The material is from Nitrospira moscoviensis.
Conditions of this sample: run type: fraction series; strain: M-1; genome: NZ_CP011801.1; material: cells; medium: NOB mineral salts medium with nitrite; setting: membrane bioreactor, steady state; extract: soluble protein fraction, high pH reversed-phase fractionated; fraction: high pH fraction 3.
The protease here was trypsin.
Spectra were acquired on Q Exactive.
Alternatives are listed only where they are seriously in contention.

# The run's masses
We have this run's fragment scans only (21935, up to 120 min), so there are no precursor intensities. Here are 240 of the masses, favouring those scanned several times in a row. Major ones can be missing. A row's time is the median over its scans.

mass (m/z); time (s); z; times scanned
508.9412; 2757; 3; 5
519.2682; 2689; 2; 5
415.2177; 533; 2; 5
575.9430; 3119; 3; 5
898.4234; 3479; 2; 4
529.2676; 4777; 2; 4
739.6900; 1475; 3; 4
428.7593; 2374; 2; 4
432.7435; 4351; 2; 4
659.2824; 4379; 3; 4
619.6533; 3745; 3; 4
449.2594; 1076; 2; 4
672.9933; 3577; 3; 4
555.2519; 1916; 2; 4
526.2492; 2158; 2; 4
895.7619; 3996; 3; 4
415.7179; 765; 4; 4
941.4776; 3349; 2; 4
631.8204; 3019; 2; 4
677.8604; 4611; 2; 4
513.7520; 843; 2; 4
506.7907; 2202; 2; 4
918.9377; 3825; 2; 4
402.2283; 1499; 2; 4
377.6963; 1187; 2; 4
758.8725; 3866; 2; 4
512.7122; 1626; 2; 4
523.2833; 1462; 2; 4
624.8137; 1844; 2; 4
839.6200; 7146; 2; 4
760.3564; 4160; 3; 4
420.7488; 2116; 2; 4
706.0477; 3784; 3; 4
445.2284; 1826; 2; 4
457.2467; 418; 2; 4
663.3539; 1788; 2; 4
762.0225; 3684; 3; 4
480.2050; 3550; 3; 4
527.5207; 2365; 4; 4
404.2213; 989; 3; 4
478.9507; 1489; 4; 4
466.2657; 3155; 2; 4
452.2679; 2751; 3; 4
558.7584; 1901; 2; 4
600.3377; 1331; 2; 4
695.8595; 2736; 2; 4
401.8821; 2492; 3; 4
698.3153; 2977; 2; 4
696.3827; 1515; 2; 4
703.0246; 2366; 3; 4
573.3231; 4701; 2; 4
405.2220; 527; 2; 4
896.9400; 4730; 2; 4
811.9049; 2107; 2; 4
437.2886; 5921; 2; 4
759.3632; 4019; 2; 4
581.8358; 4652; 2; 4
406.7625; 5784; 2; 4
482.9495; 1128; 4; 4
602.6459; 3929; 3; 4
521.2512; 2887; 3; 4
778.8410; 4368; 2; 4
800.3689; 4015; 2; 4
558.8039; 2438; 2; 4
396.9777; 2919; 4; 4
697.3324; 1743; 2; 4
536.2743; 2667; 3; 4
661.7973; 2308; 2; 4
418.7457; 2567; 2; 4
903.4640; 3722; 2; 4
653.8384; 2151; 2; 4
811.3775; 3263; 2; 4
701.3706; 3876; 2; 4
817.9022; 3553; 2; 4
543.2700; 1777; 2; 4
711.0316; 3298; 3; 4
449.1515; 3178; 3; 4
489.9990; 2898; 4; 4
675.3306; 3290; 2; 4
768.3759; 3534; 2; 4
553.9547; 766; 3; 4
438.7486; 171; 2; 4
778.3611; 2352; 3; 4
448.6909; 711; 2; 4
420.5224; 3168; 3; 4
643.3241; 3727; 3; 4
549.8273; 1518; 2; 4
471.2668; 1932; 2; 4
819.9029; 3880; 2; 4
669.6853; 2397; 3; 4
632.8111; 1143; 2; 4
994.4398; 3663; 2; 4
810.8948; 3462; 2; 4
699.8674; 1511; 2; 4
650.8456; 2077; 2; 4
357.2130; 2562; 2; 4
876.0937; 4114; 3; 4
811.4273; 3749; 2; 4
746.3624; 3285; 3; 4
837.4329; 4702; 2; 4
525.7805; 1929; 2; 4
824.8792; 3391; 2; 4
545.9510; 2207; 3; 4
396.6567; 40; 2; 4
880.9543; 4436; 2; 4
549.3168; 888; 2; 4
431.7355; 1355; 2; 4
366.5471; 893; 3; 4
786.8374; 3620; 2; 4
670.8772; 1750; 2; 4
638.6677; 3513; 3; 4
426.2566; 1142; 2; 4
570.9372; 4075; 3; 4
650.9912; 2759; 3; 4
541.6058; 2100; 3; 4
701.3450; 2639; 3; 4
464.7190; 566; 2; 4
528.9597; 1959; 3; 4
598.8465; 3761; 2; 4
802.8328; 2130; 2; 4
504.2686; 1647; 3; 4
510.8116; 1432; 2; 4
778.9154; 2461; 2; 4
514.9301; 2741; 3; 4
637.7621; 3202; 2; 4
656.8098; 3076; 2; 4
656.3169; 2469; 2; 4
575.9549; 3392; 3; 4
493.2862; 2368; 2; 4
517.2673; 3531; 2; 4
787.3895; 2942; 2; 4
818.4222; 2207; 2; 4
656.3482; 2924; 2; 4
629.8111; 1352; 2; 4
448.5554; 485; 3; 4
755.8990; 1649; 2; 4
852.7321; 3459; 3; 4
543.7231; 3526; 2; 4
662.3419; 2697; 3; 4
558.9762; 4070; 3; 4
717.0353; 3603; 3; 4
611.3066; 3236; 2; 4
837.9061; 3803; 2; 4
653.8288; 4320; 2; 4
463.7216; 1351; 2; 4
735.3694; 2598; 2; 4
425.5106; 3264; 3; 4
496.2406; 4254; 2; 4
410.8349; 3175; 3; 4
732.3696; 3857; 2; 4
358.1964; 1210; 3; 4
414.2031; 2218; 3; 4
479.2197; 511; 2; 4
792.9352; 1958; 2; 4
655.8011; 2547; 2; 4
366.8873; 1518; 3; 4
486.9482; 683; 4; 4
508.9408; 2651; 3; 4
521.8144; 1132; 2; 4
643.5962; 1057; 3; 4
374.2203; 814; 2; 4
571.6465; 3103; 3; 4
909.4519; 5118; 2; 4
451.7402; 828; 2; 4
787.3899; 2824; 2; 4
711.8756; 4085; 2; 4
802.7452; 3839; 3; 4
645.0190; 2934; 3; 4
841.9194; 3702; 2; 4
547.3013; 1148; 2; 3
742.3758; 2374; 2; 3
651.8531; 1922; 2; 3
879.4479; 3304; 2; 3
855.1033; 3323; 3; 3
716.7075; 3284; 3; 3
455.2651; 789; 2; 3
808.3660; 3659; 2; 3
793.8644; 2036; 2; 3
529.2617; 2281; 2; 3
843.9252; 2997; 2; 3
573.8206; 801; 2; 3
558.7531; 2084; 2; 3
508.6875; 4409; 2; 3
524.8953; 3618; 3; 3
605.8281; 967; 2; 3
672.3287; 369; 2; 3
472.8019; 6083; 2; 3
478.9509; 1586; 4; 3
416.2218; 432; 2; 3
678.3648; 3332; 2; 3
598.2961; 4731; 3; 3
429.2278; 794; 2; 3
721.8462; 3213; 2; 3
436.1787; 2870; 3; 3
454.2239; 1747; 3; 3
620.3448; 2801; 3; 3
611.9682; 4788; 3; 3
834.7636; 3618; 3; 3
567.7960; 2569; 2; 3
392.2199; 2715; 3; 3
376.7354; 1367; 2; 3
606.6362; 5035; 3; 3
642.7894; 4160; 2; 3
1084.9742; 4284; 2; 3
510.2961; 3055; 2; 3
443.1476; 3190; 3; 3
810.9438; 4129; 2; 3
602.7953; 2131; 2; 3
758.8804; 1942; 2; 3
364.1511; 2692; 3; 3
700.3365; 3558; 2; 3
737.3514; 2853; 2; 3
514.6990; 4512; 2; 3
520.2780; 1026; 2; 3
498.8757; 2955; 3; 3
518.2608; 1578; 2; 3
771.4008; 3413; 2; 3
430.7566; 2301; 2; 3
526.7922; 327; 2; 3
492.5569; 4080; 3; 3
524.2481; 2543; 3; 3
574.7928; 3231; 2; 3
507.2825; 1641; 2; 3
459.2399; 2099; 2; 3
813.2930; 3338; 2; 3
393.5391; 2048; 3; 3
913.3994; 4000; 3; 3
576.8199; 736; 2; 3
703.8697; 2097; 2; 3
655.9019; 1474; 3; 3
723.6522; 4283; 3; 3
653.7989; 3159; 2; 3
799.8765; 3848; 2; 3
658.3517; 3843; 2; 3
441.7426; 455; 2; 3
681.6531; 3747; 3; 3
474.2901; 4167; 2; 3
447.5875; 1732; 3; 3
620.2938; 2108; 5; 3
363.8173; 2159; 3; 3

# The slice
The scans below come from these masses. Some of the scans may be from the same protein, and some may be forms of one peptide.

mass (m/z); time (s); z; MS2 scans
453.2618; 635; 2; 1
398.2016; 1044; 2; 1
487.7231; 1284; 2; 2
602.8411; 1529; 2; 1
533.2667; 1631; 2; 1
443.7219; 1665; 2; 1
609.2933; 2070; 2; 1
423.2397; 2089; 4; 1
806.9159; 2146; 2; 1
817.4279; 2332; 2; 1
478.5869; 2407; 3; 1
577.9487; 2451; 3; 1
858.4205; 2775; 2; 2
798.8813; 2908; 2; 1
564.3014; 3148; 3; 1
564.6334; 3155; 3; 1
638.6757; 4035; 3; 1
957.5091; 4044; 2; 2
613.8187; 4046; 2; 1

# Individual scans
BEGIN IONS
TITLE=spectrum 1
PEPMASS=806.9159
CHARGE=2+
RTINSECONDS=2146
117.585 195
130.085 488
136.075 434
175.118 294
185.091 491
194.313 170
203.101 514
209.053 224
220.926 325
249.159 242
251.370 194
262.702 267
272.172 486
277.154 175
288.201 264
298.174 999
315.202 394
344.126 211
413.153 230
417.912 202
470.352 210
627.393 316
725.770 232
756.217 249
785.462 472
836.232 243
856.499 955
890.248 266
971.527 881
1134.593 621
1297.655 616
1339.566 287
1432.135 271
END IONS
Peak assignments:
* 315.202 = y3
* 627.393 = y6
* 785.462 = y8
* 856.499 = y9
* 971.527 = y10
* 1134.593 = y11
* 1297.655 = y12
* 203.101 = b2
* 130.085 = y1-NH3
* 185.091 = b2-H2O
* 298.174 = b3-H2O
* 249.159 = IY-CO internal
* 277.154 = IY internal
* 136.075 = Y immonium
Top hit: TTIYYDAGTGRVPAK
Estimated probability: 99%
Source protein: Uncharacterized protein (NITMOv2_4307, A0A0K2GI88)

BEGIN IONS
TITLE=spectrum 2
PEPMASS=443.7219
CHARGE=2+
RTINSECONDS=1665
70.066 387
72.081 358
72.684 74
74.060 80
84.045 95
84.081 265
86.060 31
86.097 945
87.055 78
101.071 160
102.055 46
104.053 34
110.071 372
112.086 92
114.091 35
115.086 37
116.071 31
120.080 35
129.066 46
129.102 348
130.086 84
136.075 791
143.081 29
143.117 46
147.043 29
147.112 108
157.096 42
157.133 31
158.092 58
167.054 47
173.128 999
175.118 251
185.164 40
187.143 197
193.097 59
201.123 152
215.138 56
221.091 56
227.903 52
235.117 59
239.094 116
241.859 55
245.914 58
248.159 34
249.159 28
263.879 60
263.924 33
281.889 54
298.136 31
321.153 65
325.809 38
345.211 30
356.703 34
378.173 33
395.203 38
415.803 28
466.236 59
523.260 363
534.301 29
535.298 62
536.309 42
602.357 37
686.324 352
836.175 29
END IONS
Peak assignments:
* 175.118 = y1
* 395.203 = y3
* 466.236 = y4
* 523.260 = y5
* 686.324 = y6
* 201.123 = b2
* 158.092 = y1-NH3
* 321.153 = y2-NH3
* 378.173 = y3-NH3
* 173.128 = a2
* 101.071 = GA-CO internal
* 129.066 = GA internal
* 193.097 = YG-CO internal
* 221.091 = YG internal
* 86.097 = L/I immonium
* 112.086 = R-NH3 immonium
* 136.075 = Y immonium
Top hit: SLYGAGYR
Estimated probability: 99%
Source protein: Soluble pyridine nucleotide transhydrogenase (sthA, A0A0K2G993)

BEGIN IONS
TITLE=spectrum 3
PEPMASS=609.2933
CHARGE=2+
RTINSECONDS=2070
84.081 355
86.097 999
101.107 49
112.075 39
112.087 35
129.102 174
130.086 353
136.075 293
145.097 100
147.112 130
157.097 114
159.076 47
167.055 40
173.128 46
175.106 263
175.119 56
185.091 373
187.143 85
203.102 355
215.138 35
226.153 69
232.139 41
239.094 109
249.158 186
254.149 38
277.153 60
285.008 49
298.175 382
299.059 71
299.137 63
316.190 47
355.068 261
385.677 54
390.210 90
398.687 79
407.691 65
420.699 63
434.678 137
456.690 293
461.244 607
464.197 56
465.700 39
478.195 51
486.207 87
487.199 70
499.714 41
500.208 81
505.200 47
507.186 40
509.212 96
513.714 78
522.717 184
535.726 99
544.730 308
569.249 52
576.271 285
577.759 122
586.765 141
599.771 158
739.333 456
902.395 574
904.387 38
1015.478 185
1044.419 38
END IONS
Relative to scan 1, the neutral mass is about 395.25 Da lighter. The peaks in common include that scan's b2. Shifted by that mass: scan 1's y8 to 390.210 (y4 here), y9 to 461.244 (y5 here), y10 to 576.271 (y6 here), y11 to 739.333 (y7 here), y12 to 902.395 (y8 here).
Peak assignments:
* 175.119 = y1
* 232.139 = y2
* 390.210 = y4
* 461.244 = y5
* 576.271 = y6
* 739.333 = y7
* 902.395 = y8
* 1015.478 = y9
* 203.102 = b2
* 185.091 = b2-H2O
* 298.175 = b3-H2O
* 175.106 = a2
* 159.076 = GT internal
* 187.143 = TI-CO internal
* 215.138 = TI internal
* 249.158 = IY-CO internal
* 277.153 = IY internal
* 86.097 = L/I immonium
* 112.087 = R-NH3 immonium
* 136.075 = Y immonium
Top hit: TTIYYDAGTGR
Estimated probability: 99%
Source protein: Uncharacterized protein (NITMOv2_4307, A0A0K2GI88)

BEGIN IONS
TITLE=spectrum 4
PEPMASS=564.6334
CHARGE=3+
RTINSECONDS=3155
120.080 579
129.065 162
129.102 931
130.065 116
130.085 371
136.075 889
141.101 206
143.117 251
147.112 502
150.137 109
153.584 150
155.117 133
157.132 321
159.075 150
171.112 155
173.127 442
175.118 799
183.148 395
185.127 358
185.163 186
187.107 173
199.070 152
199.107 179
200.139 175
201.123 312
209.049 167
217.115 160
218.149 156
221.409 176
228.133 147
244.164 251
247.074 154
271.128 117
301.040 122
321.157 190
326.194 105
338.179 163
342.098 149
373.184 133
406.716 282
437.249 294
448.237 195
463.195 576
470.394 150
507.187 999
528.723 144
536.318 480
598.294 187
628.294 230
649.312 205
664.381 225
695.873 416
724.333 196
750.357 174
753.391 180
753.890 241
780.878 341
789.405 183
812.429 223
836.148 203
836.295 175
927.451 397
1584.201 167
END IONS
Peak assignments:
* 175.118 = y1
* 338.179 = y2
* 437.249 = y3
* 536.318 = y4
* 664.381 = y5
* 695.873 = y11++
* 753.391 = y12++
* 185.127 = b2
* 812.429 = b7
* 406.716 = b7++
* 927.451 = b8
* 321.157 = y2-NH3
* 157.132 = a2
* 136.075 = Y immonium
* 753.890 = y12++ isotope
Top hit: LADNRLEDVQVVYR isolated at M+2
Estimated probability: 99%
Source protein: Soluble aldose sugar dehydrogenase YliI (yliI, A0A0K2G8A6)

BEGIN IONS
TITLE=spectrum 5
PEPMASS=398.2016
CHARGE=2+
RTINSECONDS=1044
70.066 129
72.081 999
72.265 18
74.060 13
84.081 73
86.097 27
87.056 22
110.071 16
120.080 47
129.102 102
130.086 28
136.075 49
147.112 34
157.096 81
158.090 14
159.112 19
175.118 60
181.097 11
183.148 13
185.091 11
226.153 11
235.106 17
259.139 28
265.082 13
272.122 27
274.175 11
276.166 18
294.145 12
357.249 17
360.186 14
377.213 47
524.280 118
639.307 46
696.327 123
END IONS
Peak assignments:
* 175.118 = y1
* 276.166 = y2
* 377.213 = y3
* 524.280 = y4
* 639.307 = y5
* 696.327 = y6
* 157.096 = b2
* 272.122 = b3
* 158.090 = y1-NH3
* 259.139 = y2-NH3
* 360.186 = y3-NH3
* 129.102 = a2
* 72.081 = V immonium
* 74.060 = T immonium
* 120.080 = F immonium
Top hit: VGDFTTR
Estimated probability: 99%
Source protein: Bacterioferritin (bfrB, A0A0K2G8K8)

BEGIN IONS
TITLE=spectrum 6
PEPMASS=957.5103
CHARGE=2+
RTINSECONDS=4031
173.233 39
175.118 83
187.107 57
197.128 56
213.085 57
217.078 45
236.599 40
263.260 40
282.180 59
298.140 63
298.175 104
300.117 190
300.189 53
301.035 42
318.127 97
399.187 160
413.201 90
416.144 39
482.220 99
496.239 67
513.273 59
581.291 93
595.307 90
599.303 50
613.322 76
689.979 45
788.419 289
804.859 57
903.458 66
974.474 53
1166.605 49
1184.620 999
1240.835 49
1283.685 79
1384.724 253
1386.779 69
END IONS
Peak assignments:
* 175.118 = y1
* 788.419 = y7
* 903.458 = y8
* 974.474 = y9
* 1184.620 = y11
* 1283.685 = y12
* 1384.724 = y13
* 187.107 = b2
* 1166.605 = y11-H2O
* 298.140 = b3-H2O
* 399.187 = b4-H2O
* 613.322 = b6-H2O
* 197.128 = VP internal
* 217.078 = SE internal
* 282.180 = PLA internal
* 298.175 = TVP internal
* 300.117 = SET-H2O internal
* 300.189 = TVV internal
* 318.127 = SET internal
Top hit: VSETITVPLADGQETVVR
Estimated probability: 90%
Source protein: Uncharacterized protein (NITMOv2_4307, A0A0K2GI88)

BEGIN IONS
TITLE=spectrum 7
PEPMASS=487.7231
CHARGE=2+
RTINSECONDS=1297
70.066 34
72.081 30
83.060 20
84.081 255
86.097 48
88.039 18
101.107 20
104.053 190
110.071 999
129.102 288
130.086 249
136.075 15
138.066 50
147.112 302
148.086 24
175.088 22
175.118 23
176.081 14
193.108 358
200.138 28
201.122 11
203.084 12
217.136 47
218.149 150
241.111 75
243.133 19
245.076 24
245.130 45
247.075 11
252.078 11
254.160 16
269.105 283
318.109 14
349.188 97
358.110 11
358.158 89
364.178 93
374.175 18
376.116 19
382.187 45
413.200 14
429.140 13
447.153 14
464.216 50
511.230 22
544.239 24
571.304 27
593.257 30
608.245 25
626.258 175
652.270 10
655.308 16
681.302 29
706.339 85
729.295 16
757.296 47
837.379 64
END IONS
Peak assignments:
* 147.112 = y1
* 218.149 = y2
* 349.188 = y3
* 464.216 = y4
* 593.257 = y5
* 706.339 = y6
* 837.379 = y7
* 269.105 = b2
* 382.187 = b3
* 511.230 = b4
* 626.258 = b5
* 757.296 = b6
* 129.102 = y1-H2O
* 130.086 = y1-NH3
* 200.138 = y2-H2O
* 201.122 = y2-NH3
* 364.178 = b3-H2O
* 608.245 = b5-H2O
* 241.111 = a2
* 175.088 = MA-CO internal
* 203.084 = MA internal
* 217.136 = ML-CO internal
* 243.133 = LE internal
* 245.076 = ED internal
* 245.130 = ML internal
* 247.075 = DM internal
* 318.109 = DMA internal
* 358.158 = LED internal
* 374.175 = MLE internal
* 376.116 = EDM internal
* 447.153 = EDMA internal
* 84.081 = K-NH3 immonium
* 86.097 = L/I immonium
* 88.039 = D immonium
* 101.107 = K immonium
* 104.053 = M immonium
* 110.071 = H immonium
Top hit: HMLEDMAK
Estimated probability: 99%
Source protein: Bacterioferritin (bfrB, A0A0K2G8K8)

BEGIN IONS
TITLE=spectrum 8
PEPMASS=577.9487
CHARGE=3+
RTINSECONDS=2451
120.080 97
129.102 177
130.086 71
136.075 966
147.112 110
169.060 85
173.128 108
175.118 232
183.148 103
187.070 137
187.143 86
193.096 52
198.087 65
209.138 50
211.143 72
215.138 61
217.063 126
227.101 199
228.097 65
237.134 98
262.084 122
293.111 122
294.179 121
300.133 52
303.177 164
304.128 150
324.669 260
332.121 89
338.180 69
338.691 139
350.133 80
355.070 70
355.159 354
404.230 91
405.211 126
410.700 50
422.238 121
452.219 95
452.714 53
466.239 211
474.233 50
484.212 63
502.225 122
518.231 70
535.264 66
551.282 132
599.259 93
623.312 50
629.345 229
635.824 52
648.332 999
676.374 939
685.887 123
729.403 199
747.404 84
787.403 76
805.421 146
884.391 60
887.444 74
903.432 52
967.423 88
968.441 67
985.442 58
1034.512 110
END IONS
Peak assignments:
* 147.112 = y1
* 294.179 = y2
* 422.238 = y3
* 551.282 = y4
* 648.332 = y5
* 324.669 = y5++
* 747.404 = y6
* 1034.512 = y9
* 635.824 = y11++
* 262.084 = b2
* 599.259 = b5
* 300.133 = b5++
* 884.391 = b8
* 985.442 = b9
* 129.102 = y1-H2O
* 130.086 = y1-NH3
* 404.230 = y3-H2O
* 405.211 = y3-NH3
* 198.087 = b2-CH4SO
* 535.264 = b5-CH4SO
* 967.423 = b9-H2O
* 484.212 = b9-H2O++
* 338.180 = TVH internal
* 355.159 = PEQ internal
* 502.225 = PEQF internal
* 120.080 = F immonium
Top hit: M(ox)NTVHVGETVPEQFK
Estimated probability: 99%
Source protein: Bacterioferritin (bfrB, A0A0K2G8K8)

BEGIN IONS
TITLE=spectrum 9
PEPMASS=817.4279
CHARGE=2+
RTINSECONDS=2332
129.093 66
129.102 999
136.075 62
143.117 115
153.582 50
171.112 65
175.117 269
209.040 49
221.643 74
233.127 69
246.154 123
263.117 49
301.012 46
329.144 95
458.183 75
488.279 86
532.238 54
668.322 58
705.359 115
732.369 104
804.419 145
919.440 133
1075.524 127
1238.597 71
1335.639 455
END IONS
Peak assignments:
* 175.117 = y1
* 246.154 = y2
* 705.359 = y7
* 804.419 = y8
* 919.440 = y9
* 1075.524 = y11
* 1238.597 = y12
* 1335.639 = y13
* 668.322 = y13++
* 732.369 = y14++
* 171.112 = b2
* 143.117 = a2
* 488.279 = VKPY internal
* 532.238 = PYGVD internal
* 136.075 = Y immonium
Top hit: AVKPYGVDVSSGVEAR
Estimated probability: 99%
Source protein: N-(5'-phosphoribosyl)anthranilate isomerase (trpF, A0A0K2GCN3)

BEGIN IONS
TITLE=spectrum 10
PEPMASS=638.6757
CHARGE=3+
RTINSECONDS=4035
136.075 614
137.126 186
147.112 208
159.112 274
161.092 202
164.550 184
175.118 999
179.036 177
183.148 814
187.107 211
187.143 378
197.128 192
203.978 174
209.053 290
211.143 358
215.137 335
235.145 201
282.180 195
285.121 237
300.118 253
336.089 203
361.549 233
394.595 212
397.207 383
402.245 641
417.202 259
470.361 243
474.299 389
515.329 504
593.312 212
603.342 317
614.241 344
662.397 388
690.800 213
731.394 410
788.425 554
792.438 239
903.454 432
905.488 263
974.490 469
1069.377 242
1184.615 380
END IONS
The same neutral mass as scan 6, in a different charge state and at about the same time. Recurring here: scan 6's b2, y1, y7, y8, y9 and y11.
Peak assignments:
* 175.118 = y1
* 474.299 = y4
* 603.342 = y5
* 731.394 = y6
* 788.425 = y7
* 903.454 = y8
* 974.490 = y9
* 1184.615 = y11
* 187.107 = b2
* 417.202 = b4
* 159.112 = a2
* 282.180 = PLA internal
* 397.207 = PLAD internal
Top hit: VSETITVPLADGQETVVR
Estimated probability: 99%
Source protein: Uncharacterized protein (NITMOv2_4307, A0A0K2GI88)

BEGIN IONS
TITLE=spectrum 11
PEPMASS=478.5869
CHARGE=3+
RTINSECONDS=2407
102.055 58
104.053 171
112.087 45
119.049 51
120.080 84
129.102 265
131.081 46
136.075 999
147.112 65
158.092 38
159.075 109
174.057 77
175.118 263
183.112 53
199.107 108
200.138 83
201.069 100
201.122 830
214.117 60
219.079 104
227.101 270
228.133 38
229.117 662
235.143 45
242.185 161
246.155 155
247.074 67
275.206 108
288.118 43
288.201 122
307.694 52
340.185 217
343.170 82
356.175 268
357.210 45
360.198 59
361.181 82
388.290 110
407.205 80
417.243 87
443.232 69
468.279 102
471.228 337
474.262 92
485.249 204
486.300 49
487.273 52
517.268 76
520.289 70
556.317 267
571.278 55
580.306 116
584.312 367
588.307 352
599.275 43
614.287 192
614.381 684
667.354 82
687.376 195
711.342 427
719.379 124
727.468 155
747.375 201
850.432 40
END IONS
Peak assignments:
* 246.155 = y2
* 361.181 = y3
* 474.262 = y4
* 588.307 = y5
* 687.376 = y6
* 850.432 = y7
* 343.170 = b3
* 471.228 = b4
* 584.312 = b5
* 747.375 = b6
* 571.278 = y5-NH3
* 443.232 = a4
* 556.317 = a5
* 719.379 = a6
* 102.055 = E immonium
* 112.087 = R-NH3 immonium
* 136.075 = Y immonium
Top hit: RGEQLYVNIDRA
Estimated probability: 99%
Source protein: Putative quinol-cytochrome c reductase, iron sulfur subunit (NITMOv2_1279, A0A0K2GAT1)

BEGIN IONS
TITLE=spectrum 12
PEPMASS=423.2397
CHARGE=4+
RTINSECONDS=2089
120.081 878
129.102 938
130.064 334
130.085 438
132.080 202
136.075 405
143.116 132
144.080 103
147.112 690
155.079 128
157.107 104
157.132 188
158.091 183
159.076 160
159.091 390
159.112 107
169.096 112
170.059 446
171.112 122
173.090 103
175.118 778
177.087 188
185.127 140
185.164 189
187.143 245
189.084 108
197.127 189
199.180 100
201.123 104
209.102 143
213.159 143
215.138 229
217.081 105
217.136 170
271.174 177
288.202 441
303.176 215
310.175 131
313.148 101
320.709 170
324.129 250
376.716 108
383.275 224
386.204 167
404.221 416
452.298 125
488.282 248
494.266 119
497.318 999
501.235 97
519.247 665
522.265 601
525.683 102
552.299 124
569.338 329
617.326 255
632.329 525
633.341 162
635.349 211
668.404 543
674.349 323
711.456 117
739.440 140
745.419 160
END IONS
Peak assignments: none made
Top hit: unassigned
Part of the spectrum fits: HADVVLIDTAGR [z=3] - y1 175.118, b2 209.102, y3 303.176, b3 324.129, b5 522.265, b6 635.349, y7 745.419

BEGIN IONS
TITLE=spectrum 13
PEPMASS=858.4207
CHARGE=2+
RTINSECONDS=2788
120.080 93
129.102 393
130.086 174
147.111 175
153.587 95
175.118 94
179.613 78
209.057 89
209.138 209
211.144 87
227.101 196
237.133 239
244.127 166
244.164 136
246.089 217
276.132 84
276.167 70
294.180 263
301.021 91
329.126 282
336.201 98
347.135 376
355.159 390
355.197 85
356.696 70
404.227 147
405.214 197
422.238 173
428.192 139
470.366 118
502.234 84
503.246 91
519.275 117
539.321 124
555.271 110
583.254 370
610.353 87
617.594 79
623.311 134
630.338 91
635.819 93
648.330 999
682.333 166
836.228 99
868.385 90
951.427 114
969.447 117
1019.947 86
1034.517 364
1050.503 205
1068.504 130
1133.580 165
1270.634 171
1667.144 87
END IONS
Compared with scan 8, the neutral mass is about 16.00 Da lighter. Shared peaks include scan 8's y1, y2, y3, y5, y9 and y11++. Shifted by that mass: that scan's b2 to 246.089, b5 to 583.254, b8 to 868.385, b9 to 969.447.
Peak assignments:
* 147.111 = y1
* 294.180 = y2
* 422.238 = y3
* 648.330 = y5
* 1034.517 = y9
* 1133.580 = y10
* 1270.634 = y11
* 635.819 = y11++
* 246.089 = b2
* 347.135 = b3
* 583.254 = b5
* 682.333 = b6
* 868.385 = b8
* 969.447 = b9
* 1068.504 = b10
* 129.102 = y1-H2O
* 130.086 = y1-NH3
* 276.167 = y2-H2O
* 404.227 = y3-H2O
* 405.214 = y3-NH3
* 329.126 = b3-H2O
* 428.192 = b4-H2O
* 951.427 = b9-H2O
* 1050.503 = b10-H2O
* 555.271 = a5
* 209.138 = VH-CO internal
* 227.101 = PE internal
* 237.133 = VH internal
* 276.132 = QF internal
* 336.201 = VHV internal
* 355.159 = PEQ internal
* 120.080 = F immonium
Top hit: MNTVHVGETVPEQFK
Estimated probability: 99%
Source protein: Bacterioferritin (bfrB, A0A0K2G8K8)

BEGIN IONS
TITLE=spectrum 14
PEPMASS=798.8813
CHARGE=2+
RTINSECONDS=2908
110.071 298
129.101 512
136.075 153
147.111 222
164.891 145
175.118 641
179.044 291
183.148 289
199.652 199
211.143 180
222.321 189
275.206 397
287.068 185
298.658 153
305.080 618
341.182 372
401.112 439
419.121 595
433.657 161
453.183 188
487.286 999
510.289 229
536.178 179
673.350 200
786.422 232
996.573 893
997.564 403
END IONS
Peak assignments: none made
Top hit: no peptide assigned

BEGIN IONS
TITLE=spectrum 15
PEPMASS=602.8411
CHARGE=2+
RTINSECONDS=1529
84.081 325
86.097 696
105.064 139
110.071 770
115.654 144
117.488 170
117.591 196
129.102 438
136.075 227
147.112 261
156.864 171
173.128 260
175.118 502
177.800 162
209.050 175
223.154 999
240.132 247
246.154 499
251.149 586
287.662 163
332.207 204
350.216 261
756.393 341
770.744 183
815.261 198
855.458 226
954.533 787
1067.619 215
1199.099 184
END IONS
Peak assignments:
* 175.118 = y1
* 756.393 = y7
* 855.458 = y8
* 954.533 = y9
* 1067.619 = y10
* 251.149 = b2
* 350.216 = b3
* 332.207 = b3-H2O
* 223.154 = a2
* 86.097 = L/I immonium
* 110.071 = H immonium
Top hit: HIVVPQGAVER
Estimated probability: 99%
Source protein: GIY-YIG domain-containing protein (NITMOv2_0935, A0A0K2G925)

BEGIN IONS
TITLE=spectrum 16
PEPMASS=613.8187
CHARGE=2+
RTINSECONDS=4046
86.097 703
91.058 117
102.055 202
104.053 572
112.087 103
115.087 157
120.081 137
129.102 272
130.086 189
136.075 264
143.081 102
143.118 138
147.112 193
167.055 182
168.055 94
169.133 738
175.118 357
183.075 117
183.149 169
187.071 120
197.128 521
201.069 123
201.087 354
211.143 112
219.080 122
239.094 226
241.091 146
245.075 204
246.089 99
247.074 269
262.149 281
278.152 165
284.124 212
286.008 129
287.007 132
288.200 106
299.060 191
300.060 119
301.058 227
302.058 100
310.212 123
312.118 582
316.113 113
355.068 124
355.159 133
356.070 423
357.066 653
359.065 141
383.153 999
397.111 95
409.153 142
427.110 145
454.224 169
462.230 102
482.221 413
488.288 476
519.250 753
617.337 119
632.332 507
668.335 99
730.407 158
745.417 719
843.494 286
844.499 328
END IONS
Peak assignments:
* 175.118 = y1
* 262.149 = y2
* 462.230 = y4
* 519.250 = y5
* 632.332 = y6
* 745.417 = y7
* 183.075 = b2
* 312.118 = b3
* 383.153 = b4
* 482.221 = b5
* 284.124 = a3
* 355.159 = a4
* 86.097 = L/I immonium
* 102.055 = E immonium
* 112.087 = R-NH3 immonium
Top hit: (pyro)-QAEAVLIGAESR
Estimated probability: 99%
Source protein: Putative quinol-cytochrome c reductase, iron sulfur subunit (NITMOv2_1279, A0A0K2GAT1)

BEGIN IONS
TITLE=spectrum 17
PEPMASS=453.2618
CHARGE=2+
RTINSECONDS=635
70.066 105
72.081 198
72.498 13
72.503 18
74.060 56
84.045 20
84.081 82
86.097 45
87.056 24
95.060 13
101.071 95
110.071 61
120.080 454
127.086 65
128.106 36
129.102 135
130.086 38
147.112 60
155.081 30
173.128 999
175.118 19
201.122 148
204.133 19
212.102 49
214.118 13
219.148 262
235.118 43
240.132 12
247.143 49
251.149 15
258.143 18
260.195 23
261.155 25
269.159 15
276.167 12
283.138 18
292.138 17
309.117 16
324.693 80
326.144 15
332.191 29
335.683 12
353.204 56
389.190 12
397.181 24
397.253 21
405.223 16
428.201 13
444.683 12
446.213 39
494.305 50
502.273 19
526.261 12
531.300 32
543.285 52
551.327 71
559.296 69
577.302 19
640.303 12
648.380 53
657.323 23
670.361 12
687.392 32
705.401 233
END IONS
Peak assignments:
* 147.112 = y1
* 260.195 = y2
* 397.253 = y3
* 494.305 = y4
* 551.327 = y5
* 276.167 = y5++
* 648.380 = y6
* 324.693 = y6++
* 705.401 = y7
* 353.204 = y7++
* 201.122 = b2
* 258.143 = b3
* 129.102 = y1-H2O
* 130.086 = y1-NH3
* 240.132 = b3-H2O
* 74.060 = a1
* 173.128 = a2
* 127.086 = GP-CO internal
* 155.081 = GP internal
* 212.102 = GPG internal
* 235.118 = PH internal
* 251.149 = HL internal
* 292.138 = GPH internal
* 389.190 = PGPH internal
* 405.223 = GPHL internal
* 502.273 = PGPHL internal
* 70.066 = P immonium
* 72.081 = V immonium
* 84.081 = K-NH3 immonium
* 86.097 = L/I immonium
* 110.071 = H immonium
Top hit: TVGPGPHLK
Estimated probability: 99%
Source protein: Protein HflK (hflK, A0A0K2GI56)

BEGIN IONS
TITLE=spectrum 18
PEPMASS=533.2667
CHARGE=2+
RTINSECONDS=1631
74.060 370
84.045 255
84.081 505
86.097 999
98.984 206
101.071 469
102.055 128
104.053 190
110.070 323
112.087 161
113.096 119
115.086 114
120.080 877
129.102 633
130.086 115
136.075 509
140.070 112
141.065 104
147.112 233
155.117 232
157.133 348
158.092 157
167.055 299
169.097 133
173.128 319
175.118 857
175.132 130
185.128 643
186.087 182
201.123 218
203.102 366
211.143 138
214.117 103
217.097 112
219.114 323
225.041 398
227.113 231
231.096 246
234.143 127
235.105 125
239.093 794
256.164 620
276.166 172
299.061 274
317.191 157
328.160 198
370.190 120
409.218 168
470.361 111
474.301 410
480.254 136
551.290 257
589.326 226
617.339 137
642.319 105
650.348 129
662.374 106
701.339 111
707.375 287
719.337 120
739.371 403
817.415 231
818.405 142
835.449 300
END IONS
Peak assignments:
* 175.118 = y1
* 409.218 = y3
* 480.254 = y4
* 551.290 = y5
* 707.375 = y7
* 231.096 = b2
* 158.092 = y1-NH3
* 818.405 = y8-NH3
* 74.060 = a1
* 203.102 = a2
* 84.045 = E-H2O immonium
* 101.071 = Q immonium
* 102.055 = E immonium
* 112.087 = R-NH3 immonium
* 120.080 = F immonium
Top hit: TEQGVAAFSR
Estimated probability: 99%
Source protein: Putative quinol-cytochrome c reductase, iron sulfur subunit (NITMOv2_1279, A0A0K2GAT1)
Apparently also in the isolation window: LAAAPSGGITHA [z=2] - b2 185.128, y2 227.113, b3 256.164, y3 328.160, y7 642.319, y8 739.371

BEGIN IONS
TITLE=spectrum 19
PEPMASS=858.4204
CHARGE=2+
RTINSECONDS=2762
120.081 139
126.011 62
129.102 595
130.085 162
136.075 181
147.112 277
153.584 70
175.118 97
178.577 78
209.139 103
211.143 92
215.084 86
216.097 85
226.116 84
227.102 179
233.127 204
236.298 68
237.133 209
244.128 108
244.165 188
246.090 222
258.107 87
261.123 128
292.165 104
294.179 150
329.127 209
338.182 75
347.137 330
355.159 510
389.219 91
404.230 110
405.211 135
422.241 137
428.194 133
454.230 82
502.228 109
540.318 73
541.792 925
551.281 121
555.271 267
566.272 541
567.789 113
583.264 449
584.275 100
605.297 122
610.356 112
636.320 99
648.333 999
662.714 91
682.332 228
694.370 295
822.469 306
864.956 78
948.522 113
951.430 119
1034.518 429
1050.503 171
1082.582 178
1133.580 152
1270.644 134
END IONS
The same precursor as scan 13 and at about the same time. Shared peaks include scan 13's b6, y1, y2, y3, y5, y9, y10 and y11.
Peak assignments:
* 147.112 = y1
* 294.179 = y2
* 422.241 = y3
* 551.281 = y4
* 648.333 = y5
* 1034.518 = y9
* 1133.580 = y10
* 1270.644 = y11
* 246.090 = b2
* 347.137 = b3
* 583.264 = b5
* 682.332 = b6
* 129.102 = y1-H2O
* 130.085 = y1-NH3
* 404.230 = y3-H2O
* 405.211 = y3-NH3
* 329.127 = b3-H2O
* 428.194 = b4-H2O
* 951.430 = b9-H2O
* 1050.503 = b10-H2O
* 555.271 = a5
* 338.182 = TVH internal
* 355.159 = PEQ internal
* 454.230 = VPEQ internal
* 502.228 = PEQF internal
* 120.081 = F immonium
Top hit: MNTVHVGETVPEQFK
Estimated probability: 99%
Source protein: Bacterioferritin (bfrB, A0A0K2G8K8)

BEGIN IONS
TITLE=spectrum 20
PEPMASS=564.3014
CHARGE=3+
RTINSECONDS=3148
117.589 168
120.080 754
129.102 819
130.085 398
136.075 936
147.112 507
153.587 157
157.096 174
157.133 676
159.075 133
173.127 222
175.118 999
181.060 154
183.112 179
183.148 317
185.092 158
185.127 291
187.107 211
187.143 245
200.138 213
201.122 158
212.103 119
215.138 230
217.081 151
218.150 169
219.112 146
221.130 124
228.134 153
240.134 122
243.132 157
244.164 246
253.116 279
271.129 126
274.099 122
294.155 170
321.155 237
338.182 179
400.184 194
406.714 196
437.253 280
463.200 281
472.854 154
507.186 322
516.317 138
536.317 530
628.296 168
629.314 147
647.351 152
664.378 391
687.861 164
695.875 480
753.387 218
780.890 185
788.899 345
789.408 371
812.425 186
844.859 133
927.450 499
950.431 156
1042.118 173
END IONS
Peak assignments:
* 175.118 = y1
* 338.182 = y2
* 437.253 = y3
* 536.317 = y4
* 664.378 = y5
* 695.875 = y11++
* 753.387 = y12++
* 788.899 = y13++
* 185.127 = b2
* 812.425 = b7
* 406.714 = b7++
* 927.450 = b8
* 321.155 = y2-NH3
* 647.351 = y5-NH3
* 157.133 = a2
* 200.138 = VQ-CO internal
* 215.138 = LE-CO internal
* 228.134 = VQ internal
* 243.132 = LE internal
* 136.075 = Y immonium
* 789.408 = y13++ isotope
Top hit: LADNRLEDVQVVYR isolated at M+1
Estimated probability: 99%
Source protein: Soluble aldose sugar dehydrogenase YliI (yliI, A0A0K2G8A6)

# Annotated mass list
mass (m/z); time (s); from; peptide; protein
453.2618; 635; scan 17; TVGPGPHLK; hflK
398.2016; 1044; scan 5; VGDFTTR; bfrB
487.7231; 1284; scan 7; HMLEDMAK; bfrB
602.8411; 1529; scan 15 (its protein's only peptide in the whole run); HIVVPQGAVER; GIY-YIG domain-containing protein (A0A0K2G925) (rests on one peptide)
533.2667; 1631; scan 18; TEQGVAAFSR; Putative quinol-cytochrome c reductase, iron sulfur subunit (A0A0K2GAT1)
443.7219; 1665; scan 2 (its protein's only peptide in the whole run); SLYGAGYR; sthA (rests on one peptide)
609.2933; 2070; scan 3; TTIYYDAGTGR; Uncharacterized protein (A0A0K2GI88)
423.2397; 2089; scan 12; unknown; -
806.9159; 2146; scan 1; TTIYYDAGTGRVPAK; Uncharacterized protein (A0A0K2GI88)
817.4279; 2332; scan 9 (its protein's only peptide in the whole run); AVKPYGVDVSSGVEAR; trpF (rests on one peptide)
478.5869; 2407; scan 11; RGEQLYVNIDRA; Putative quinol-cytochrome c reductase, iron sulfur subunit (A0A0K2GAT1)
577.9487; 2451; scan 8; M(ox)NTVHVGETVPEQFK; bfrB
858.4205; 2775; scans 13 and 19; MNTVHVGETVPEQFK; bfrB
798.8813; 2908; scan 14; unknown; -
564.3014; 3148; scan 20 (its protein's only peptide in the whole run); LADNRLEDVQVVYR isolated at M+1; yliI (rests on one peptide)
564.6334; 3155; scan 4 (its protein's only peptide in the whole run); LADNRLEDVQVVYR isolated at M+2; yliI (rests on one peptide)
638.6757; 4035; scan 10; VSETITVPLADGQETVVR; Uncharacterized protein (A0A0K2GI88)
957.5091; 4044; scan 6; VSETITVPLADGQETVVR; Uncharacterized protein (A0A0K2GI88)
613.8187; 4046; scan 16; (pyro)-QAEAVLIGAESR; Putative quinol-cytochrome c reductase, iron sulfur subunit (A0A0K2GAT1)

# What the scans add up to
- Scans 1, 3, 6 and 10: 3 peptides of Uncharacterized protein (NITMOv2_4307, A0A0K2GI88). These scans cover residues 106-120 and 133-150 of its 167 residues.
- Scans 5, 7, 8, 13 and 19: 3 peptides of Bacterioferritin (bfrB, A0A0K2G8K8). These scans cover residues 74-88 and 111-125 of its 158 residues.
- Scans 11, 16 and 18: 3 peptides of Putative quinol-cytochrome c reductase, iron sulfur subunit (NITMOv2_1279, A0A0K2GAT1). These scans cover residues 46-57, 78-87 and 137-148 of its 148 residues.